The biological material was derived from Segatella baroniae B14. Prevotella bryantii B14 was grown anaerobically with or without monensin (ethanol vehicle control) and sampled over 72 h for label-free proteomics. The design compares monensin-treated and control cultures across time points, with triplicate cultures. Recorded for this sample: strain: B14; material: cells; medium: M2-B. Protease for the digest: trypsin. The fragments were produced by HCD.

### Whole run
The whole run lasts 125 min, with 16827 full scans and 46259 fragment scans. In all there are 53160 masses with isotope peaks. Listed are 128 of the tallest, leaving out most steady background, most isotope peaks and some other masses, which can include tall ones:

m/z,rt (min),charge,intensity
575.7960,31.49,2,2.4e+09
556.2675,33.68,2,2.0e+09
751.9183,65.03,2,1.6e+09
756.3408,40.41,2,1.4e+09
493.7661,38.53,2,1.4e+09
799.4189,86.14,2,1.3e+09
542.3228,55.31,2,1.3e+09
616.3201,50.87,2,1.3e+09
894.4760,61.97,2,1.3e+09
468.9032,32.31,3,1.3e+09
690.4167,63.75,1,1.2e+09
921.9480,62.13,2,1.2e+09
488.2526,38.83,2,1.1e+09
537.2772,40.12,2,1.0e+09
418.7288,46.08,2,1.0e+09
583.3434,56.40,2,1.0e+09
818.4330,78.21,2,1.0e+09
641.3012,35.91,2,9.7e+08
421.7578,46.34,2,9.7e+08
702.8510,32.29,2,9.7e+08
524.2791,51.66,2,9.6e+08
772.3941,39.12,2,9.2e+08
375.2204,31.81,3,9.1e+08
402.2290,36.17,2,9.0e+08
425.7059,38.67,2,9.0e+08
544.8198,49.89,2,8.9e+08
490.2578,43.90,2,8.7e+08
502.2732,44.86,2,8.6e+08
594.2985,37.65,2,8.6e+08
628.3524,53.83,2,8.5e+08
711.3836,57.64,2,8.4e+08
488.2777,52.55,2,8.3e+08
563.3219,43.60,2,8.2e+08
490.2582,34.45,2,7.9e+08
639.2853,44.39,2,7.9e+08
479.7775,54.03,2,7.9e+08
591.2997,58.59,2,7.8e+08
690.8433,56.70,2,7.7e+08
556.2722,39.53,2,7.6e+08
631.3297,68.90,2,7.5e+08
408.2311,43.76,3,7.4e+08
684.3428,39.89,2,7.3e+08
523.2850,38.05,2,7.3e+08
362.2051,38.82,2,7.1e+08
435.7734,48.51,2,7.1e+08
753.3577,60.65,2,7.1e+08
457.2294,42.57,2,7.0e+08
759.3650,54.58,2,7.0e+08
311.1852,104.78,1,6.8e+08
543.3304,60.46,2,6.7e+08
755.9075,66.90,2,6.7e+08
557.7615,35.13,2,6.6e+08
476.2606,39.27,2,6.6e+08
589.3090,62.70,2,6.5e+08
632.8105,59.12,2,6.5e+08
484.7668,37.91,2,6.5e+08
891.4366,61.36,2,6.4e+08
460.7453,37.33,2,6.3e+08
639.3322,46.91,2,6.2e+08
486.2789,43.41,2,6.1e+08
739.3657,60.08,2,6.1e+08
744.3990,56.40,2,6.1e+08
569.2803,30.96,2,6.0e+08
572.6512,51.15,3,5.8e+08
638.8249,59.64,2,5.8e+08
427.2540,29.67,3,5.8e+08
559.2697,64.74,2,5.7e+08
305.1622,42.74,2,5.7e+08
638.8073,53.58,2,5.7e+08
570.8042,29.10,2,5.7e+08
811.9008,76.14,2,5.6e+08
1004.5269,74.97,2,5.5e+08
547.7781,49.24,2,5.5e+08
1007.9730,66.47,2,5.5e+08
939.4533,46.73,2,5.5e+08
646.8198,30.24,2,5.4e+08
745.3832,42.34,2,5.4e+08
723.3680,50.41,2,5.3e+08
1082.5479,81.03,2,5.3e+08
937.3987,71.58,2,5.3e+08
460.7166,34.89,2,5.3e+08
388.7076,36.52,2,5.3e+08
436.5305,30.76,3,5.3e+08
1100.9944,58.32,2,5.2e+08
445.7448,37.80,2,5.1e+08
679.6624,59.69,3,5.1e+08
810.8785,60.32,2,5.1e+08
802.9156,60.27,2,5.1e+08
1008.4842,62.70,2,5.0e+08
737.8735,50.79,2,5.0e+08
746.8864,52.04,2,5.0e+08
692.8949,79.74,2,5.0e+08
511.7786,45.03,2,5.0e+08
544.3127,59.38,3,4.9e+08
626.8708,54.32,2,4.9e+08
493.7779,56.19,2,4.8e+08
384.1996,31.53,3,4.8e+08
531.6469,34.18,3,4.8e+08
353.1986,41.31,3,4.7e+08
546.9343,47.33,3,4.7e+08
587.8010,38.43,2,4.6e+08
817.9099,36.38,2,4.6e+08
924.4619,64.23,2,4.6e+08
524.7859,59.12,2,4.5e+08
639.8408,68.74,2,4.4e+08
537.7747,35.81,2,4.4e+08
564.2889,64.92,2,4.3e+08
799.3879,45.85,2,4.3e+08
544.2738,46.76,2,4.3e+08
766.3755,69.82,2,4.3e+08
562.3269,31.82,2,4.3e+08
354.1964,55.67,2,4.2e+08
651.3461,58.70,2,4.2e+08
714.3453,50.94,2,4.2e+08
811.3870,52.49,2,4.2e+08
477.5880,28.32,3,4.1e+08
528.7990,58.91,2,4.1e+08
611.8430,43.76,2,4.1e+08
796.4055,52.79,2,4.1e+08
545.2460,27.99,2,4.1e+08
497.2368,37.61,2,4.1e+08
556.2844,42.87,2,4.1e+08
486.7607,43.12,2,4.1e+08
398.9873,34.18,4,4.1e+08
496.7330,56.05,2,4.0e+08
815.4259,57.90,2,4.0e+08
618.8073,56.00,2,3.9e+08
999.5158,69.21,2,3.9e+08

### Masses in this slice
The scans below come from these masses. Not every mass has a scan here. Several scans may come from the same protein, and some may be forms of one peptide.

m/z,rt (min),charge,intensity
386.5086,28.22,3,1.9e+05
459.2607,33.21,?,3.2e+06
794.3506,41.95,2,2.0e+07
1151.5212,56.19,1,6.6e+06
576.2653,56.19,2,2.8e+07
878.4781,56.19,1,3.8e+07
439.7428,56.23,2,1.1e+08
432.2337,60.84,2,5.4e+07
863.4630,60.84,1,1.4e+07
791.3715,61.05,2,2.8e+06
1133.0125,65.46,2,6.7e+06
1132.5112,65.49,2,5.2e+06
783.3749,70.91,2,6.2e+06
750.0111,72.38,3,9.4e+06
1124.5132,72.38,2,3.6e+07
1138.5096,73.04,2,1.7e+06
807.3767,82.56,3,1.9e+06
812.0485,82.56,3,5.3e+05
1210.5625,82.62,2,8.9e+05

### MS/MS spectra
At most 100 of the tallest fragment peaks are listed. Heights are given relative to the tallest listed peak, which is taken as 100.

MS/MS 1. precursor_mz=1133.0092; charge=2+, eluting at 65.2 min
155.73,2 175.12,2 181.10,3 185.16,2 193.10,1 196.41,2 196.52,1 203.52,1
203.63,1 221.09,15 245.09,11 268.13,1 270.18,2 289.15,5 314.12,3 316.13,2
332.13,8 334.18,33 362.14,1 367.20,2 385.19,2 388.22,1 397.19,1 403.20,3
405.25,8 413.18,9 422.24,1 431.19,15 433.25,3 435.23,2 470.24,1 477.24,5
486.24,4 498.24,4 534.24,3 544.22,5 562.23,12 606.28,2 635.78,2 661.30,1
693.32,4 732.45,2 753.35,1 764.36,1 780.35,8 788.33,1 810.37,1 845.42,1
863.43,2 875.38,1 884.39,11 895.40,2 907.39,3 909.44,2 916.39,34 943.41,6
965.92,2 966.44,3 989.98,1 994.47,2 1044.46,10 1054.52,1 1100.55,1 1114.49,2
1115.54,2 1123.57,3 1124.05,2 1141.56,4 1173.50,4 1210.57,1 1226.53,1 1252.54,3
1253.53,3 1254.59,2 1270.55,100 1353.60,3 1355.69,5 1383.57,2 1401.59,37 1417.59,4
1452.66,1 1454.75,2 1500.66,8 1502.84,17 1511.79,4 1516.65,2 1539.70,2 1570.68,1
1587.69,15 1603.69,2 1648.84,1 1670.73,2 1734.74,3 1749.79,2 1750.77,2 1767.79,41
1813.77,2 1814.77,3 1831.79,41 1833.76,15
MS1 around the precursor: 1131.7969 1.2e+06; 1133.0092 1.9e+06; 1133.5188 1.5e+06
Top hit: YGLVPM[Oxidation]SVMPETYSSENTSR isolated at M+1 [almost certain]
Assignments:
175.12 y1
477.24 y4
606.28 y5
693.32 y6
780.35 y7
943.41 y8
1044.46 y9
1173.50 y10
1270.55 y11
635.78 y11^2+
1401.59 y12
1500.66 y13
1587.69 y14
1734.74 y15
1831.79 y16
916.39 y16^2+
965.92 y17^2+
221.09 b2
334.18 b3
433.25 b4
764.36 b7
863.43 b8
994.47 b9
1252.54 y11-H2O
1253.53 y11-NH3
1383.57 y12-H2O
1570.68 y14-NH3
1670.73 y15-CH4SO
1767.79 y16-CH4SO
1813.77 y16-H2O
884.39 y16-CH4SO^2+
907.39 y16-H2O^2+
845.42 b8-H2O
193.10 a2
405.25 a4
245.09 int(PM[Oxidation])
270.18 int(GLV)
314.12 int(PM[Oxidation]S-H2O)
332.13 int(PM[Oxidation]S)
431.19 int(VPM[Oxidation]S)
562.23 int(PM[Oxidation]SVM)
1814.77 y16-H2O M+1

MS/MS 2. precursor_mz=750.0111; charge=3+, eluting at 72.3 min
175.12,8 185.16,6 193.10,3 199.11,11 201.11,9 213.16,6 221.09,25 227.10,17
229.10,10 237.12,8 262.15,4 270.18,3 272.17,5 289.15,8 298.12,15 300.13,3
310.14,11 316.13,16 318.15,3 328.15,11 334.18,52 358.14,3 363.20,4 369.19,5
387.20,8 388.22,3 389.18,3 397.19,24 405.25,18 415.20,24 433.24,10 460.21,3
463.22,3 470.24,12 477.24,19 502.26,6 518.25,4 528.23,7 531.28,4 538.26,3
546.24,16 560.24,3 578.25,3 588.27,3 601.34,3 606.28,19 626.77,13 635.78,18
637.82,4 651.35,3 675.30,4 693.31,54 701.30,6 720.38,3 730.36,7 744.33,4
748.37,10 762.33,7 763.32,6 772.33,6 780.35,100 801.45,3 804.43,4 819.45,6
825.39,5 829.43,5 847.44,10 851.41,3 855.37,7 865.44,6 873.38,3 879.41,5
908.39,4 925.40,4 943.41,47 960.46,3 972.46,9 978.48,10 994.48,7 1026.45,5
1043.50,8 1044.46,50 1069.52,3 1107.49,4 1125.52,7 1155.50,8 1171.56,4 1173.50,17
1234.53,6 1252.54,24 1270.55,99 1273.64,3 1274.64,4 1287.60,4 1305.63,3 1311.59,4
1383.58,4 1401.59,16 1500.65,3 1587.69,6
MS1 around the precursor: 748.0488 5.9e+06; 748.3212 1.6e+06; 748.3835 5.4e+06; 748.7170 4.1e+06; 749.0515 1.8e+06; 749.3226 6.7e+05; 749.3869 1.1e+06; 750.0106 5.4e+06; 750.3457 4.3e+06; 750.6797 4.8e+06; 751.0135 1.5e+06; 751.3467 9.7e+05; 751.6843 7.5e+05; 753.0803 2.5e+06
Top hit: YGLVPMSVMPETYSSENTSR [almost certain]
Assignments:
175.12 y1
262.15 y2
363.20 y3
477.24 y4
606.28 y5
693.31 y6
780.35 y7
943.41 y8
1044.46 y9
1173.50 y10
1270.55 y11
635.78 y11^2+
1401.59 y12
701.30 y12^2+
1500.65 y13
1587.69 y14
908.39 y16^2+
221.09 b2
334.18 b3
433.24 b4
748.37 b7
847.44 b8
978.48 b9
1305.63 b12
460.21 y4-NH3
588.27 y5-H2O
675.30 y6-H2O
762.33 y7-H2O
763.32 y7-NH3
925.40 y8-H2O
1026.45 y9-H2O
1155.50 y10-H2O
578.25 y10-H2O^2+
1252.54 y11-H2O
626.77 y11-H2O^2+
1383.58 y12-H2O
730.36 b7-H2O
829.43 b8-H2O
960.46 b9-H2O
1287.60 b12-H2O
193.10 a2
405.25 a4
720.38 a7
185.16 int(LV-CO)
199.11 int(PE-CO)
201.11 int(PM-CO)
213.16 int(LV)
227.10 int(PE)
229.10 int(PM)
270.18 int(GLV)
298.12 int(PMS-H2O)
310.14 int(PET-H2O)
316.13 int(PMS)
318.15 int(MSV)
328.15 int(PET)
358.14 int(MPE)
415.20 int(VPMS)
546.24 int(PMSVM)
Probable second peptide in the scan: TSGEMEDVLSEFR (2+, m/z 750.34): y4 538.26, y5 651.35, y7 865.44, y8 994.48, y9 1125.52, y11 1311.59

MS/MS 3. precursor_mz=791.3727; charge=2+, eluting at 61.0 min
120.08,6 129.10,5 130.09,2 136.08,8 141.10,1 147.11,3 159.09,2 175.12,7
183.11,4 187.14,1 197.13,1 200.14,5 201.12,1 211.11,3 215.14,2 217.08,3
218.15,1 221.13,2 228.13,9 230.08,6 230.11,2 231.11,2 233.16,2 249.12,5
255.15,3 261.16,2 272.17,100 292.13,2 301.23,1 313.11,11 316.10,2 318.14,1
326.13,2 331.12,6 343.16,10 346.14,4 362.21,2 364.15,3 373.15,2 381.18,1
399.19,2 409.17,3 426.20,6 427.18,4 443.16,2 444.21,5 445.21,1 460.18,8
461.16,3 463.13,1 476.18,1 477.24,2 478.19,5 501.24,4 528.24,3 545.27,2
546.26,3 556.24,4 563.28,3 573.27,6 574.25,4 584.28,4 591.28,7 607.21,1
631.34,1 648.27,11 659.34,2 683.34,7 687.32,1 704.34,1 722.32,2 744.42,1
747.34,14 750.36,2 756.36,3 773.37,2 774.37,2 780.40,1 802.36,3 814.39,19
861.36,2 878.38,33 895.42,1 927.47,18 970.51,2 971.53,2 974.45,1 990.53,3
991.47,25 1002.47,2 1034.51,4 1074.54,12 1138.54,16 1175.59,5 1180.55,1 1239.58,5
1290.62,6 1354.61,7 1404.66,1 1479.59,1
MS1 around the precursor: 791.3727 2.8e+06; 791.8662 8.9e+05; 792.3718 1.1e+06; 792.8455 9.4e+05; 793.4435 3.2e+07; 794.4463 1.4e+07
Top hit: INDTFIMVM[Oxidation]NDPR [almost certain]
Assignments:
175.12 y1
272.17 y2
501.24 y4
648.27 y5
747.34 y6
878.38 y7
991.47 y8
1138.54 y9
1239.58 y10
1354.61 y11
228.13 b2
343.16 b3
444.21 b4
591.28 b5
255.15 y2-NH3
584.28 y5-CH4SO
683.34 y6-CH4SO
814.39 y7-CH4SO
861.36 y7-NH3
927.47 y8-CH4SO
974.45 y8-NH3
1074.54 y9-CH4SO
1175.59 y10-CH4SO
1290.62 y11-CH4SO
1404.66 y12-CH4SO
211.11 b2-NH3
326.13 b3-NH3
426.20 b4-H2O
427.18 b4-NH3
573.27 b5-H2O
574.25 b5-NH3
200.14 a2
563.28 a5
217.08 int(DT)
221.13 int(TF-CO)
230.08 int(ND)
231.11 int(TF-H2O)
233.16 int(FI-CO)
249.12 int(TF)
261.16 int(FI)
313.11 int(NDT-H2O)
331.12 int(NDT)
346.14 int(DTF-H2O)
362.21 int(TFI)
364.15 int(DTF)
476.18 int(VM[Oxidation]ND)
477.24 int(DTFI)
478.19 int(NDTF)
120.08 Imm-F

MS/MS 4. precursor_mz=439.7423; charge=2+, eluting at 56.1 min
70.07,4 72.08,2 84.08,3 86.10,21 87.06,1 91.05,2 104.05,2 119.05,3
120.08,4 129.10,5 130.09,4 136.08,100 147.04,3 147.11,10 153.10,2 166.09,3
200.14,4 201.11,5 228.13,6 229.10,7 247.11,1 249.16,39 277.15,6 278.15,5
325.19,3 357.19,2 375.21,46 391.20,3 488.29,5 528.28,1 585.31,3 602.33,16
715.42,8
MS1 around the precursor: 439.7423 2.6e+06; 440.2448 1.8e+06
Top hit: YLNLPMK [almost certain]
Assignments:
147.11 y1
278.15 y2
375.21 y3
488.29 y4
602.33 y5
715.42 y6
277.15 b2
391.20 b3
129.10 y1-H2O
130.09 y1-NH3
357.19 y3-H2O
585.31 y5-NH3
249.16 a2
200.14 int(LN-CO)
201.11 int(PM-CO)
228.13 int(LN)
229.10 int(PM)
325.19 int(NLP)
70.07 Imm-P
84.08 Imm-K-NH3
86.10 Imm-L/I
87.06 Imm-N
104.05 Imm-M
136.08 Imm-Y

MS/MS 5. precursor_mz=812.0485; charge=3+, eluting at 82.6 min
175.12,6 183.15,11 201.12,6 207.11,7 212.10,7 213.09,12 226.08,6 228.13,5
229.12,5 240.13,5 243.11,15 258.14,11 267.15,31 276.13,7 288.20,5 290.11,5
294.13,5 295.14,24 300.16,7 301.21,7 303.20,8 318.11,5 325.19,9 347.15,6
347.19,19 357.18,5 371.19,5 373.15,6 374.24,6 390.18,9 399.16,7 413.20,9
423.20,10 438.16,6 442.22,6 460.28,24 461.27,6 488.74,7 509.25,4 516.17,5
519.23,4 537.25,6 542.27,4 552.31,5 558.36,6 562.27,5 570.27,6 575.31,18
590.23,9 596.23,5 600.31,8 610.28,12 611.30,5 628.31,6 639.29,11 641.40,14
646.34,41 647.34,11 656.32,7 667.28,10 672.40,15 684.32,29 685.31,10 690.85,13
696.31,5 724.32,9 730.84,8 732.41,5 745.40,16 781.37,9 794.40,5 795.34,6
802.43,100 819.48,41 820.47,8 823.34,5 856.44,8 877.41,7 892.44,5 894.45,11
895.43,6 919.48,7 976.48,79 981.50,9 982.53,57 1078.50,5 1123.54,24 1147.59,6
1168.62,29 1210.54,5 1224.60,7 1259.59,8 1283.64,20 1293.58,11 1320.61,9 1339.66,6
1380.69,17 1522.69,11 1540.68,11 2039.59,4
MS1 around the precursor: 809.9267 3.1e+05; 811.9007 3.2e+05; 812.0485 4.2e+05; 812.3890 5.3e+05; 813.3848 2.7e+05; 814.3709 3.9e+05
Top hit: FFFQNPISDGGTFC[Propionamide]GVADLAEK [highly likely]
Assignments:
347.19 y3
460.28 y4
575.31 y5
646.34 y6
745.40 y7
802.43 y8
976.48 y9
488.74 y9^2+
1123.54 y10
562.27 y10^2+
1224.60 y11
1540.68 y15
295.14 b2
442.22 b3
570.27 b4
684.32 b5
781.37 b6
894.45 b7
1210.54 b11
258.14 y2-H2O
1320.61 y13-H2O
1522.69 y15-H2O
667.28 b5-NH3
877.41 b7-NH3
1078.50 b9-H2O
1293.58 b12-H2O
267.15 a2
542.27 a4
656.32 a5
201.12 int(IS)
212.10 int(NP)
228.13 int(GVA)
229.12 int(DL)
243.11 int(QN)
276.13 int(FQ)
300.16 int(ADL)
325.19 int(NPI)
371.19 int(ADLA)
390.18 int(FQN)
413.20 int(PISD)
423.20 int(FFQ)
537.25 int(FFQN)

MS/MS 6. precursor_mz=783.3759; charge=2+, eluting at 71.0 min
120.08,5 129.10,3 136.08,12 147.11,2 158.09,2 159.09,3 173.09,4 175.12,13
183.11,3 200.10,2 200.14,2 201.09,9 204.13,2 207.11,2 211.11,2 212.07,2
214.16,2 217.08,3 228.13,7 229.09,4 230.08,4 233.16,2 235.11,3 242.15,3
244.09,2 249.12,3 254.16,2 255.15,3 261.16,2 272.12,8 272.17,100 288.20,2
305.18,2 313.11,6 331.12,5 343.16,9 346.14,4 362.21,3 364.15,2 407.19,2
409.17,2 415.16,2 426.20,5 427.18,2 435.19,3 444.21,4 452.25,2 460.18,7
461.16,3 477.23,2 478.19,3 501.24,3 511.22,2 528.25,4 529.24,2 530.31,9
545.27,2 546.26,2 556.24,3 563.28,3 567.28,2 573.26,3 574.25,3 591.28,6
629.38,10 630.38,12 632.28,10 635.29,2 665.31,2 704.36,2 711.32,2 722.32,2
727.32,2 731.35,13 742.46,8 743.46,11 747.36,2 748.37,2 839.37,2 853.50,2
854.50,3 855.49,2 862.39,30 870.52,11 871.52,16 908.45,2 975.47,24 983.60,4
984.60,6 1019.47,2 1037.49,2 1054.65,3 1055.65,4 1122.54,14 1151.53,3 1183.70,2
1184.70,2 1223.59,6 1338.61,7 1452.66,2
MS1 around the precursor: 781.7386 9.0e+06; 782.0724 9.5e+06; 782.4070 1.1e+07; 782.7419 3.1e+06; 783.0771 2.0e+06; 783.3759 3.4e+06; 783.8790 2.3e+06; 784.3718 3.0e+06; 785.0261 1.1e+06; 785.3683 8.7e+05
Relative to scan 3, the neutral mass is about 15.99 Da lighter. The peaks in common include that scan's b2, b3, b4, b5, y1, y2 and y4. Shifted by that mass: that scan's y5 to 632.28, y6 to 731.35, y7 to 862.39, y8 to 975.47, y9 to 1122.54.
Top hit: INDTFIMVMNDPR [almost certain]
Assignments:
175.12 y1
272.17 y2
501.24 y4
632.28 y5
731.35 y6
862.39 y7
975.47 y8
1122.54 y9
1223.59 y10
1338.61 y11
1452.66 y12
228.13 b2
343.16 b3
444.21 b4
591.28 b5
704.36 b6
158.09 y1-NH3
254.16 y2-H2O
255.15 y2-NH3
211.11 b2-NH3
426.20 b4-H2O
427.18 b4-NH3
573.26 b5-H2O
574.25 b5-NH3
200.14 a2
563.28 a5
217.08 int(DT)
230.08 int(ND)
233.16 int(FI-CO)
249.12 int(TF)
261.16 int(FI)
313.11 int(NDT-H2O)
331.12 int(NDT)
346.14 int(DTF-H2O)
362.21 int(TFI)
364.15 int(DTF)
460.18 int(VMND)
477.23 int(DTFI)
120.08 Imm-F

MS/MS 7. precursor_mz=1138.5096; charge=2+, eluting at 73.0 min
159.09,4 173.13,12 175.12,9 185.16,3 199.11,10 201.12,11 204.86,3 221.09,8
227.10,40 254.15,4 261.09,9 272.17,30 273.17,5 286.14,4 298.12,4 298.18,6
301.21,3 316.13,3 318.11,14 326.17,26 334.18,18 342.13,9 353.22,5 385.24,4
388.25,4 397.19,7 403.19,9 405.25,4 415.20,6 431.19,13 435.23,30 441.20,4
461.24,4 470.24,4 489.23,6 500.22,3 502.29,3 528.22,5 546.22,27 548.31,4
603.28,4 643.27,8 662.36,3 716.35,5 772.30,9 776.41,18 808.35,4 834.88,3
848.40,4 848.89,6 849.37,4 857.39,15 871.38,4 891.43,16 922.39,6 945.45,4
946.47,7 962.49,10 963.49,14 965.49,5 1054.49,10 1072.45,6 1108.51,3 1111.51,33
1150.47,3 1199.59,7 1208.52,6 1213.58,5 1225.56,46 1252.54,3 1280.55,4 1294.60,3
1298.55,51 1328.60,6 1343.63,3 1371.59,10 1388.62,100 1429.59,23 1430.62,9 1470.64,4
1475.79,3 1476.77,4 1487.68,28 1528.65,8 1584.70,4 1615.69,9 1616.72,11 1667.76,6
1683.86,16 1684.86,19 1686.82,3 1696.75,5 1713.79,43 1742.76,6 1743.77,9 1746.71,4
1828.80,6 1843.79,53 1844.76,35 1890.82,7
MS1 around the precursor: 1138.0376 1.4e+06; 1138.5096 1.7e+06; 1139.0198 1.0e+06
Top hit: YGLVPMSVMPETYSSENTS[Formyl]R [less likely]; YGLVPMSVMPETYS[Formyl]SENTSR [less likely]; YGLVPMSVMPETYSS[Formyl]ENTSR [less likely]; YGLVPMSVMPETYSSENT[Formyl]SR [less likely]
Assignments for the first candidate:
175.12 y1
808.35 y7
1072.45 y9
1298.55 y11
1429.59 y12
1528.65 y13
1615.69 y14
1843.79 y16
922.39 y16^2+
221.09 b2
334.18 b3

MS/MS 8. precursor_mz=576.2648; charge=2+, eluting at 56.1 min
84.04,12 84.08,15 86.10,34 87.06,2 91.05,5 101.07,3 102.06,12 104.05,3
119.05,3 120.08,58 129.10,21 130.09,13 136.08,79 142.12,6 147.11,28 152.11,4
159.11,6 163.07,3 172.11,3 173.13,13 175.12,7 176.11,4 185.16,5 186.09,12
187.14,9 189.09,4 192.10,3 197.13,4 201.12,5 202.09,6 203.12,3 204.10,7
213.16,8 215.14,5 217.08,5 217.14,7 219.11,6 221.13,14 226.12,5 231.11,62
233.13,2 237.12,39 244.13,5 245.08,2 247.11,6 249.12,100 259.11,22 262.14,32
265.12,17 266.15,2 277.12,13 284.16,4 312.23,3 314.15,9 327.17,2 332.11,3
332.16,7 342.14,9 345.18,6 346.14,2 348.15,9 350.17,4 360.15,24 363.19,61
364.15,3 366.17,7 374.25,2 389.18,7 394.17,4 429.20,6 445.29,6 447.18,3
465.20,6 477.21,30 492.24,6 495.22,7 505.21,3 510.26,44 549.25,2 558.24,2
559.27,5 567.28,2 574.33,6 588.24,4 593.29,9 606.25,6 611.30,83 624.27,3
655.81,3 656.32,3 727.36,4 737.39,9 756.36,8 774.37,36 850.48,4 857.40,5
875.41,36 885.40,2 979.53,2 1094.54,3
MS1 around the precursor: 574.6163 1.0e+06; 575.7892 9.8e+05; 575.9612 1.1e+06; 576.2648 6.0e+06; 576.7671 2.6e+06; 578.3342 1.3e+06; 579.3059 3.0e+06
Top hit: EFTYTFTDK [almost certain]
Assignments:
147.11 y1
262.14 y2
363.19 y3
510.26 y4
611.30 y5
774.37 y6
875.41 y7
277.12 b2
129.10 y1-H2O
130.09 y1-NH3
244.13 y2-H2O
345.18 y3-H2O
492.24 y4-H2O
593.29 y5-H2O
756.36 y6-H2O
857.40 y7-H2O
429.20 y7-H2O^2+
259.11 b2-H2O
360.15 b3-H2O
624.27 b5-H2O
102.06 a1
249.12 a2
350.17 a3
189.09 int(TD-CO)
217.08 int(TD)
237.12 int(TY-CO)
247.11 int(TY-H2O)
265.12 int(TY)
346.14 int(FTD-H2O)
348.15 int(TYT-H2O)
364.15 int(FTD)
366.17 int(TYT)
465.20 int(TFTD)
84.04 Imm-E-H2O
84.08 Imm-K-NH3
120.08 Imm-F
136.08 Imm-Y

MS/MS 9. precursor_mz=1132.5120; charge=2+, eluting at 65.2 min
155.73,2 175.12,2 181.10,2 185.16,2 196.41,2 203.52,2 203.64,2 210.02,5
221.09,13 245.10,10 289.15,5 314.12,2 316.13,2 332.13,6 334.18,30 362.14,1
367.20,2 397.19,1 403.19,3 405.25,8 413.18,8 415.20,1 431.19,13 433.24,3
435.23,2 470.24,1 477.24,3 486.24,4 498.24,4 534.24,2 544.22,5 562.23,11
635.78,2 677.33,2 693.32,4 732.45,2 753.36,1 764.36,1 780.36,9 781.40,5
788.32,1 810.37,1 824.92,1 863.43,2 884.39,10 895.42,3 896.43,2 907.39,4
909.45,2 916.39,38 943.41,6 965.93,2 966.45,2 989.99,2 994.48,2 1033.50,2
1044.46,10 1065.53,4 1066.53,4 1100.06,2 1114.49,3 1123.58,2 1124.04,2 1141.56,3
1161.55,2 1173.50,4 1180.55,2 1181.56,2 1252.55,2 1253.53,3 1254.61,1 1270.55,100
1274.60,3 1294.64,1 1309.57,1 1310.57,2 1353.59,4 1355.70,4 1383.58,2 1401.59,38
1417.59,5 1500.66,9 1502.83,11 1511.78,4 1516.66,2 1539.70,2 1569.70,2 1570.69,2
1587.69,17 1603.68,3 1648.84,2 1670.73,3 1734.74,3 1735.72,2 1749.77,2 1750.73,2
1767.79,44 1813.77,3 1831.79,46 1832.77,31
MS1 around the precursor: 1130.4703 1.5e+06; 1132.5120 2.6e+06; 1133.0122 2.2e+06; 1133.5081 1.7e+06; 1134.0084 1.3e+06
Against scan 2, this peptide measures about 16.00 Da heavier. Shared peaks include that scan's y8, y9, y10, y11, y11^2+, y12, y13 and y14. Shifted by that mass, divided by the ion's charge: that scan's b7 to 764.36, b8 to 863.43, b9 to 994.48, y16^2+ to 916.39.
Top hit: YGLVPM[Oxidation]SVMPETYSSENTSR [almost certain]
Assignments:
175.12 y1
477.24 y4
693.32 y6
943.41 y8
1044.46 y9
1173.50 y10
1270.55 y11
635.78 y11^2+
1401.59 y12
1500.66 y13
1587.69 y14
1734.74 y15
1831.79 y16
916.39 y16^2+
965.93 y17^2+
221.09 b2
334.18 b3
433.24 b4
677.33 b6
764.36 b7
863.43 b8
994.48 b9
1252.55 y11-H2O
1253.53 y11-NH3
1383.58 y12-H2O
1569.70 y14-H2O
1670.73 y15-CH4SO
1767.79 y16-CH4SO
1813.77 y16-H2O
884.39 y16-CH4SO^2+
907.39 y16-H2O^2+
405.25 a4
245.10 int(PM[Oxidation])
314.12 int(PM[Oxidation]S-H2O)
332.13 int(PM[Oxidation]S)
415.20 int(SVMP)
431.19 int(VPM[Oxidation]S)
562.23 int(PM[Oxidation]SVM)
1570.69 y14-H2O M+1

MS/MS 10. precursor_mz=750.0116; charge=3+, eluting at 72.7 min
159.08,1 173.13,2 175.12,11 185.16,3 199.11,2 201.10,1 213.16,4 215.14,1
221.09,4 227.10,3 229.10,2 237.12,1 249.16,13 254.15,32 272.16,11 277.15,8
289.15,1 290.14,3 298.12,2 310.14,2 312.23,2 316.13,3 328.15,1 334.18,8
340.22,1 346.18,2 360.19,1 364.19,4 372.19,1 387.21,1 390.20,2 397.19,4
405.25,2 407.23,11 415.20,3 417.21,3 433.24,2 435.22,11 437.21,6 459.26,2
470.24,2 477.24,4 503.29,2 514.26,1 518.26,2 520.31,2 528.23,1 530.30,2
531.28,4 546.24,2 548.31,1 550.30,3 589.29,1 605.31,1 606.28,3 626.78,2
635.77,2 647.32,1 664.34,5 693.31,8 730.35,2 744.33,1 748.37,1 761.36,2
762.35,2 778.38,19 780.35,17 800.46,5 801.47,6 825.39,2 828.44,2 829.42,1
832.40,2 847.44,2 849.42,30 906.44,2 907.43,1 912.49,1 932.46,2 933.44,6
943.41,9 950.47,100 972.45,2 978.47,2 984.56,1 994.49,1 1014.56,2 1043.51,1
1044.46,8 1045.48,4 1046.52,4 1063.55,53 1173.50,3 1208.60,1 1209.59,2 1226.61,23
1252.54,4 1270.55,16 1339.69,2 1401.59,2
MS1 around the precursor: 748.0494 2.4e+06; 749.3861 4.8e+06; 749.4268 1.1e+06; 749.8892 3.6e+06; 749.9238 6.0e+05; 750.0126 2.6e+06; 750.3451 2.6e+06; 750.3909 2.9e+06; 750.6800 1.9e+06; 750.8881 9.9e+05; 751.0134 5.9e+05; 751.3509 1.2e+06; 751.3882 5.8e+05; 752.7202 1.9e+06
The same precursor as scan 2 and at about the same time. The peaks in common include scan 2's y6, y7, y8, y9, y10, y11, y11^2+ and y12.
Top hit: YGLVPMSVMPETYSSENTSR [almost certain]
Assignments:
175.12 y1
477.24 y4
606.28 y5
693.31 y6
780.35 y7
943.41 y8
1044.46 y9
1173.50 y10
1270.55 y11
635.77 y11^2+
1401.59 y12
221.09 b2
334.18 b3
433.24 b4
530.30 b5
748.37 b7
847.44 b8
978.47 b9
1252.54 y11-H2O
626.78 y11-H2O^2+
730.35 b7-H2O
829.42 b8-H2O
405.25 a4
298.12 int(PMS-H2O)
310.14 int(PET-H2O)
316.13 int(PMS)
328.15 int(PET)
415.20 int(VPMS)
546.24 int(PMSVM)
Probable second peptide in the scan: ASLYITANNLFDR (2+, m/z 749.39): b2 159.08, b3 272.16, y2 290.14, b4 435.22, y3 437.21, b5 548.31, y4 550.30, y5 664.34, y6 778.38, y7 849.42, y8 950.47, y9 1063.55, y10 1226.61, y11 1339.69

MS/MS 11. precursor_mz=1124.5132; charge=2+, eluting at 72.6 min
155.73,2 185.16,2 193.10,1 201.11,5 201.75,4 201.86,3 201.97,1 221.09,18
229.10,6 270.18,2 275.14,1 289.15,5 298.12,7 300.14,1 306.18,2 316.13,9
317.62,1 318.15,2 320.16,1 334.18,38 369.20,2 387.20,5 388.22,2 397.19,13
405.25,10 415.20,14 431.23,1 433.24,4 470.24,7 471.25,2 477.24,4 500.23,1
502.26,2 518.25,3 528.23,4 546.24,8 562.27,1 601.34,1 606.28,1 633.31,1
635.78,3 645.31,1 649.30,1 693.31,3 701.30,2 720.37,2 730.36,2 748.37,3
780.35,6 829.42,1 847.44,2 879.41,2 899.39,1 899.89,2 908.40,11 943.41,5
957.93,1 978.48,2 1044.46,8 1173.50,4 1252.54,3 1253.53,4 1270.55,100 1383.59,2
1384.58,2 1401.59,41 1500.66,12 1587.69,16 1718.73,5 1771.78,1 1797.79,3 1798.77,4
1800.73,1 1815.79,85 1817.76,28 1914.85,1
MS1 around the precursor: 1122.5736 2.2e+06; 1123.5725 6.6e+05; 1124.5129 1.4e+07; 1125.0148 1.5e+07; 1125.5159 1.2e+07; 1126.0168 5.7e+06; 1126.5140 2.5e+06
Same neutral mass as scan 2, at another charge and at about the same time. The peaks in common include that scan's y10, y11, y11^2+, y12, y12^2+, y13, y14 and y16^2+.
Top hit: YGLVPMSVMPETYSSENTSR [almost certain]
Assignments:
477.24 y4
606.28 y5
693.31 y6
780.35 y7
943.41 y8
1044.46 y9
1173.50 y10
1270.55 y11
635.78 y11^2+
1401.59 y12
701.30 y12^2+
1500.66 y13
1587.69 y14
1718.73 y15
1815.79 y16
908.40 y16^2+
1914.85 y17
957.93 y17^2+
221.09 b2
334.18 b3
433.24 b4
748.37 b7
847.44 b8
978.48 b9
1771.78 b16
1252.54 y11-H2O
1253.53 y11-NH3
1383.59 y12-H2O
1384.58 y12-NH3
1797.79 y16-H2O
1798.77 y16-NH3
899.39 y16-H2O^2+
899.89 y16-NH3^2+
730.36 b7-H2O
829.42 b8-H2O
193.10 a2
306.18 a3
405.25 a4
720.37 a7
201.11 int(PM-CO)
229.10 int(PM)
270.18 int(GLV)
298.12 int(PMS-H2O)
300.14 int(MSV-H2O)
316.13 int(PMS)
318.15 int(MSV)
415.20 int(VPMS)
546.24 int(PMSVM)

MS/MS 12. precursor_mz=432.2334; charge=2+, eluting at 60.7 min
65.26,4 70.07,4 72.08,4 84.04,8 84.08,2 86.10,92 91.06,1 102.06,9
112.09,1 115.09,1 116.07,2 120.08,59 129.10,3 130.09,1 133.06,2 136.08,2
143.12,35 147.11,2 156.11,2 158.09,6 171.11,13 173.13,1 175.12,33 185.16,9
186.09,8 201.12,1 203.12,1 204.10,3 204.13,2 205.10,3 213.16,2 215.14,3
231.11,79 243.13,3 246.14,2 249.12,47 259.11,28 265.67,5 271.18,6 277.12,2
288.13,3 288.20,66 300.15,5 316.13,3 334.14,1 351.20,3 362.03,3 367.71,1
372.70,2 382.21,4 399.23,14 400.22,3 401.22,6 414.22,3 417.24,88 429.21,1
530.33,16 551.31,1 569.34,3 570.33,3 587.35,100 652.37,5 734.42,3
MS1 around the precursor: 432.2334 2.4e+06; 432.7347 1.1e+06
Top hit: EFGLELR [almost certain]
Assignments:
175.12 y1
288.20 y2
417.24 y3
530.33 y4
265.67 y4^2+
587.35 y5
734.42 y6
367.71 y6^2+
277.12 b2
334.14 b3
158.09 y1-NH3
271.18 y2-NH3
399.23 y3-H2O
569.34 y5-H2O
570.33 y5-NH3
259.11 b2-H2O
316.13 b3-H2O
429.21 b4-H2O
102.06 a1
249.12 a2
143.12 int(GL-CO)
171.11 int(GL)
205.10 int(FG)
215.14 int(LE-CO)
243.13 int(LE)
300.15 int(GLE)
84.04 Imm-E-H2O
86.10 Imm-L/I
112.09 Imm-R-NH3
120.08 Imm-F

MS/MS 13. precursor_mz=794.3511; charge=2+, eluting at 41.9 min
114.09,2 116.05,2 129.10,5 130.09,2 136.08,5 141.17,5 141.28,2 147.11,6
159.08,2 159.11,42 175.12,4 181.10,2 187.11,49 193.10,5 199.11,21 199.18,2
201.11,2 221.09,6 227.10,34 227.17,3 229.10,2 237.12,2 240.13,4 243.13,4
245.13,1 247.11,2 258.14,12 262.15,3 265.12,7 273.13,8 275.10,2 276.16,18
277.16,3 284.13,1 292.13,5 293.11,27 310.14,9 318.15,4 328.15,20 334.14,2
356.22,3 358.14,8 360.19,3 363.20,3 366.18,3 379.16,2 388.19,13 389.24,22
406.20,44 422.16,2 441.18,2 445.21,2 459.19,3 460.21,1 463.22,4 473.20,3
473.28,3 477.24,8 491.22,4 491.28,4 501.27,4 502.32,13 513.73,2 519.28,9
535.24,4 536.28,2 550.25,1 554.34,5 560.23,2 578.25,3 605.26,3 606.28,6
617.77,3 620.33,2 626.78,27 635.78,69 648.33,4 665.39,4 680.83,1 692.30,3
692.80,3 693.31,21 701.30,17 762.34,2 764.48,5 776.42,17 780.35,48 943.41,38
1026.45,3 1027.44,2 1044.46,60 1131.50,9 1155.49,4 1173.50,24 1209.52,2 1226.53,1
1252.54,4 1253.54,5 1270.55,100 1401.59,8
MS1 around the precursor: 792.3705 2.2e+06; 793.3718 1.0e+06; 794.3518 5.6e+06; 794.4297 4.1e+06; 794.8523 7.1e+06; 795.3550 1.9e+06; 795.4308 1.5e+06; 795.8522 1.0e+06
Relative to scan 2, this peptide measures about 660.32 Da lighter. Shared peaks include scan 2's y7, y8, y9, y10, y11, y11^2+, y12 and y12^2+. Shifted by that mass: that scan's b9 to 318.15 (b3 here).
Top hit: SVMPETYSSENTSR [almost certain]
Assignments:
175.12 y1
262.15 y2
363.20 y3
477.24 y4
606.28 y5
693.31 y6
780.35 y7
943.41 y8
1044.46 y9
1173.50 y10
1270.55 y11
635.78 y11^2+
1401.59 y12
701.30 y12^2+
187.11 b2
318.15 b3
460.21 y4-NH3
762.34 y7-H2O
1026.45 y9-H2O
513.73 y9-H2O^2+
1155.49 y10-H2O
578.25 y10-H2O^2+
1252.54 y11-H2O
1253.54 y11-NH3
626.78 y11-H2O^2+
692.30 y12-H2O^2+
159.11 a2
199.11 int(PE-CO)
201.11 int(MP-CO)
227.10 int(PE)
229.10 int(MP)
237.12 int(TY-CO)
247.11 int(TY-H2O)
265.12 int(TY)
310.14 int(PET-H2O)
328.15 int(PET)
358.14 int(MPE)
459.19 int(MPET)
136.08 Imm-Y
692.80 y12-H2O^2+ M+1

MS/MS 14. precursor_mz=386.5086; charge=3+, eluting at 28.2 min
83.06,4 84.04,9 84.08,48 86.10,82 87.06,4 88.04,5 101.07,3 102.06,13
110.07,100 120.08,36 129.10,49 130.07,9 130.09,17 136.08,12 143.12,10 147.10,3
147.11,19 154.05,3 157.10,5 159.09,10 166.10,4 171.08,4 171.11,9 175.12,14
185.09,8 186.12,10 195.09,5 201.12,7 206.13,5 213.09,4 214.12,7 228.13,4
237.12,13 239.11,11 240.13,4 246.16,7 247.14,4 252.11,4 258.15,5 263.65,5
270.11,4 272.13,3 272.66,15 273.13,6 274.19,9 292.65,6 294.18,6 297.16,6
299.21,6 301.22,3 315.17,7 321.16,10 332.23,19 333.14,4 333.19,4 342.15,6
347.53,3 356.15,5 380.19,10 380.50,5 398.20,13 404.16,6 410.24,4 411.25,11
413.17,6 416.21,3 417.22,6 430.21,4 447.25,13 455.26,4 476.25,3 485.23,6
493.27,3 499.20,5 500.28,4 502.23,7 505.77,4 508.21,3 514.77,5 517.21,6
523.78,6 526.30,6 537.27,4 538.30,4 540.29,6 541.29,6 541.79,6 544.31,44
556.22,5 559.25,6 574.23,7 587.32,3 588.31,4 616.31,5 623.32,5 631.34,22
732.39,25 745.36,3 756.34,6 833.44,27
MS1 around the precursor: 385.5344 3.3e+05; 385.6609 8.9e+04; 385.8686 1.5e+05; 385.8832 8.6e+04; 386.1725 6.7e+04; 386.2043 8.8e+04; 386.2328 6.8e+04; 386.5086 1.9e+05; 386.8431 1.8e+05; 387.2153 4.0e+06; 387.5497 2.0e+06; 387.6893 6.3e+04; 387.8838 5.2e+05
Top hit: HTYDGHNWK [almost certain]
Assignments:
147.11 y1
333.19 y2
292.65 y4^2+
321.16 y5^2+
756.34 y6
239.11 b2
517.21 b4
574.23 b5
356.15 b6^2+
413.17 b7^2+
129.10 y1-H2O
130.09 y1-NH3
430.21 y3-NH3
502.23 y8-NH3^2+
499.20 b4-H2O
556.22 b5-H2O
404.16 b7-H2O^2+
380.50 precursor-H2O^3+
84.08 Imm-K-NH3
87.06 Imm-N
88.04 Imm-D
110.07 Imm-H
136.08 Imm-Y
159.09 Imm-W
Probable second peptide in the scan: IGGVTTSPDGKK (3+, m/z 387.22): b2 171.11, b3 228.13, y3 332.23, y4 447.25, y5 544.31, y6 631.34, y7 732.39, y8 833.44

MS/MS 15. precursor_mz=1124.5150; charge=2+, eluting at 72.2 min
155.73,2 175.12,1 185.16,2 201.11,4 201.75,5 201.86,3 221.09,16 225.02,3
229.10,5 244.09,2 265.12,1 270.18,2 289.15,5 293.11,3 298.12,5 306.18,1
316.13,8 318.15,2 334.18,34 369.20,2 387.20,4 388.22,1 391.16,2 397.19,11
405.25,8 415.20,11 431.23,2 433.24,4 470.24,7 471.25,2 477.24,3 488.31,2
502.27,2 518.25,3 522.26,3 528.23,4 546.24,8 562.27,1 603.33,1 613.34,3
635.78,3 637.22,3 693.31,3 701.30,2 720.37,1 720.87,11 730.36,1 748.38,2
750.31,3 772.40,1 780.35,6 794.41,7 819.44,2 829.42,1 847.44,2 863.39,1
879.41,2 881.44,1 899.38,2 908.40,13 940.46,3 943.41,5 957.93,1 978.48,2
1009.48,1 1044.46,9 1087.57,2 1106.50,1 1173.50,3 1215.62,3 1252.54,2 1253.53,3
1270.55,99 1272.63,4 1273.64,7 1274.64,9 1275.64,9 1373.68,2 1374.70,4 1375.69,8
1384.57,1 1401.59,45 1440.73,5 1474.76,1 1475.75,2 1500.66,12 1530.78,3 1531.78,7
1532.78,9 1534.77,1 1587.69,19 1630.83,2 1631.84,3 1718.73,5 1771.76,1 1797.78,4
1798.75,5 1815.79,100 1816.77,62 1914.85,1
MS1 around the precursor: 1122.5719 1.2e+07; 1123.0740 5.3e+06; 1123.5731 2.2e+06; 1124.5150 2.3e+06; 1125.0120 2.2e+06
Same neutral mass as scan 10, in a different charge state and at about the same time. The peaks in common include scan 10's y6, y7, y8, y9, y10, y11, y11^2+ and y12.
Top hit: YGLVPMSVMPETYSSENTSR [almost certain]
Assignments:
175.12 y1
477.24 y4
693.31 y6
780.35 y7
943.41 y8
1044.46 y9
1173.50 y10
1270.55 y11
635.78 y11^2+
1401.59 y12
701.30 y12^2+
1500.66 y13
1587.69 y14
1718.73 y15
1815.79 y16
908.40 y16^2+
1914.85 y17
957.93 y17^2+
221.09 b2
334.18 b3
433.24 b4
847.44 b8
978.48 b9
1252.54 y11-H2O
1253.53 y11-NH3
1384.57 y12-NH3
1797.78 y16-H2O
1798.75 y16-NH3
899.38 y16-H2O^2+
730.36 b7-H2O
829.42 b8-H2O
306.18 a3
405.25 a4
819.44 a8
201.11 int(PM-CO)
229.10 int(PM)
244.09 int(EN)
265.12 int(TY)
270.18 int(GLV)
298.12 int(PMS-H2O)
316.13 int(PMS)
318.15 int(MSV)
415.20 int(VPMS)
546.24 int(PMSVM)

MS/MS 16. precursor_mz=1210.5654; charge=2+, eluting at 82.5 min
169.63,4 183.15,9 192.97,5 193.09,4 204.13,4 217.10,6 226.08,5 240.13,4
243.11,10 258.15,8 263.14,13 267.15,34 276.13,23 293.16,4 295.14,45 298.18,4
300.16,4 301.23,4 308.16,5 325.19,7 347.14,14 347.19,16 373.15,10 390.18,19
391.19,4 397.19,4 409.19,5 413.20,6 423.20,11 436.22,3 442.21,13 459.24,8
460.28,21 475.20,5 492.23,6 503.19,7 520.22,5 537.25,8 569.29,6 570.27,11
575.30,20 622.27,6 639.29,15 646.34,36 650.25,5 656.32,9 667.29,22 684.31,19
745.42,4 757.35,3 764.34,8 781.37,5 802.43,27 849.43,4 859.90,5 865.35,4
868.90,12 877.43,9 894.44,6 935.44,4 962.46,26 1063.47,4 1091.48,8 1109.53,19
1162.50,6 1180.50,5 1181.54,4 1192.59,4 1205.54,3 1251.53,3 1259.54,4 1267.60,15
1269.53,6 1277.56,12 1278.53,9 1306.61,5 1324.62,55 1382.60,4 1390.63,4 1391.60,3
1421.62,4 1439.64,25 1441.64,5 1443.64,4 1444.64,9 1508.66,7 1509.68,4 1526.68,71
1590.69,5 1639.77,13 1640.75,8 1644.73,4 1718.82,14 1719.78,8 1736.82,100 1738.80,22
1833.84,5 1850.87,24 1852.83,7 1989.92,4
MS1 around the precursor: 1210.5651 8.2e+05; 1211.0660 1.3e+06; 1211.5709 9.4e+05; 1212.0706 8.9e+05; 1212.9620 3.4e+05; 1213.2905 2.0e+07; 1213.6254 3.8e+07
Relative to scan 5, the neutral mass is about 14.01 Da lighter. The peaks in common include that scan's b6, b7, y3, y4, y5, y6, y7 and y8. Moved by the same mass: that scan's y9 to 962.46, y10 to 1109.53, y15 to 1526.68.
Top hit: FFFQNPISDGGTFC[Carbamidomethyl]GVADLAEK [almost certain]
Assignments:
347.19 y3
460.28 y4
575.30 y5
646.34 y6
745.42 y7
802.43 y8
962.46 y9
1109.53 y10
1267.60 y12
1324.62 y13
1439.64 y14
1526.68 y15
1639.77 y16
1736.82 y17
868.90 y17^2+
1850.87 y18
295.14 b2
442.21 b3
570.27 b4
684.31 b5
781.37 b6
894.44 b7
258.15 y2-H2O
1306.61 y13-H2O
1421.62 y14-H2O
1508.66 y15-H2O
1718.82 y17-H2O
1719.78 y17-NH3
859.90 y17-H2O^2+
1833.84 y18-NH3
667.29 b5-NH3
764.34 b6-NH3
877.43 b7-NH3
1441.64 b13-NH3
267.15 a2
656.32 a5
243.11 int(QN)
276.13 int(FQ)
298.18 int(PIS)
300.16 int(ADL)
325.19 int(NPI)
390.18 int(FQN)
413.20 int(PISD)
423.20 int(FFQ)
537.25 int(FFQN)

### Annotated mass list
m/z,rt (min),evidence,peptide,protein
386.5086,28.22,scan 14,HTYDGHNWK,pepC
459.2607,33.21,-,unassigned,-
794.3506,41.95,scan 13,SVMPETYSSENTSR,pepC
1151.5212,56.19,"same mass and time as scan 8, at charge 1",EFTYTFTDK,pepC
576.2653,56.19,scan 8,EFTYTFTDK,pepC
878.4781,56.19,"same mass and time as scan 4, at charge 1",YLNLPMK,pepC
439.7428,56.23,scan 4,YLNLPMK,pepC
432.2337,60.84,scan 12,EFGLELR,pepC
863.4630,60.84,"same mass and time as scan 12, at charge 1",EFGLELR,pepC
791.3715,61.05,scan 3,INDTFIMVM[Oxidation]NDPR,pepC
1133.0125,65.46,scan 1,YGLVPM[Oxidation]SVMPETYSSENTSR isolated at M+1,pepC
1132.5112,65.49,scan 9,YGLVPM[Oxidation]SVMPETYSSENTSR,pepC
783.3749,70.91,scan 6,INDTFIMVMNDPR,pepC
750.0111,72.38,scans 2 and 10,YGLVPMSVMPETYSSENTSR,pepC
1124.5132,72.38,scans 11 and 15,YGLVPMSVMPETYSSENTSR,pepC
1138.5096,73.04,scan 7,YGLVPMSVMPETYSSENTS[Formyl]R (site uncertain),pepC
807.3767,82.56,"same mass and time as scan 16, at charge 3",FFFQNPISDGGTFC[Carbamidomethyl]GVADLAEK,pepC
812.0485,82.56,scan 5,FFFQNPISDGGTFC[Propionamide]GVADLAEK,pepC
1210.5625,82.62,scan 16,FFFQNPISDGGTFC[Carbamidomethyl]GVADLAEK,pepC

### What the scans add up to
- Scans 1, 2, 3, 4, 5, 6, 7, 8, 9, 10, 11, 12, 13, 14, 15 and 16: 8 peptides of Aminopeptidase (pepC, D8DUW6, Segatella baroniae). These scans cover residues 153-194, 205-211, 248-256, 281-293 and 307-322 of its 468 residues.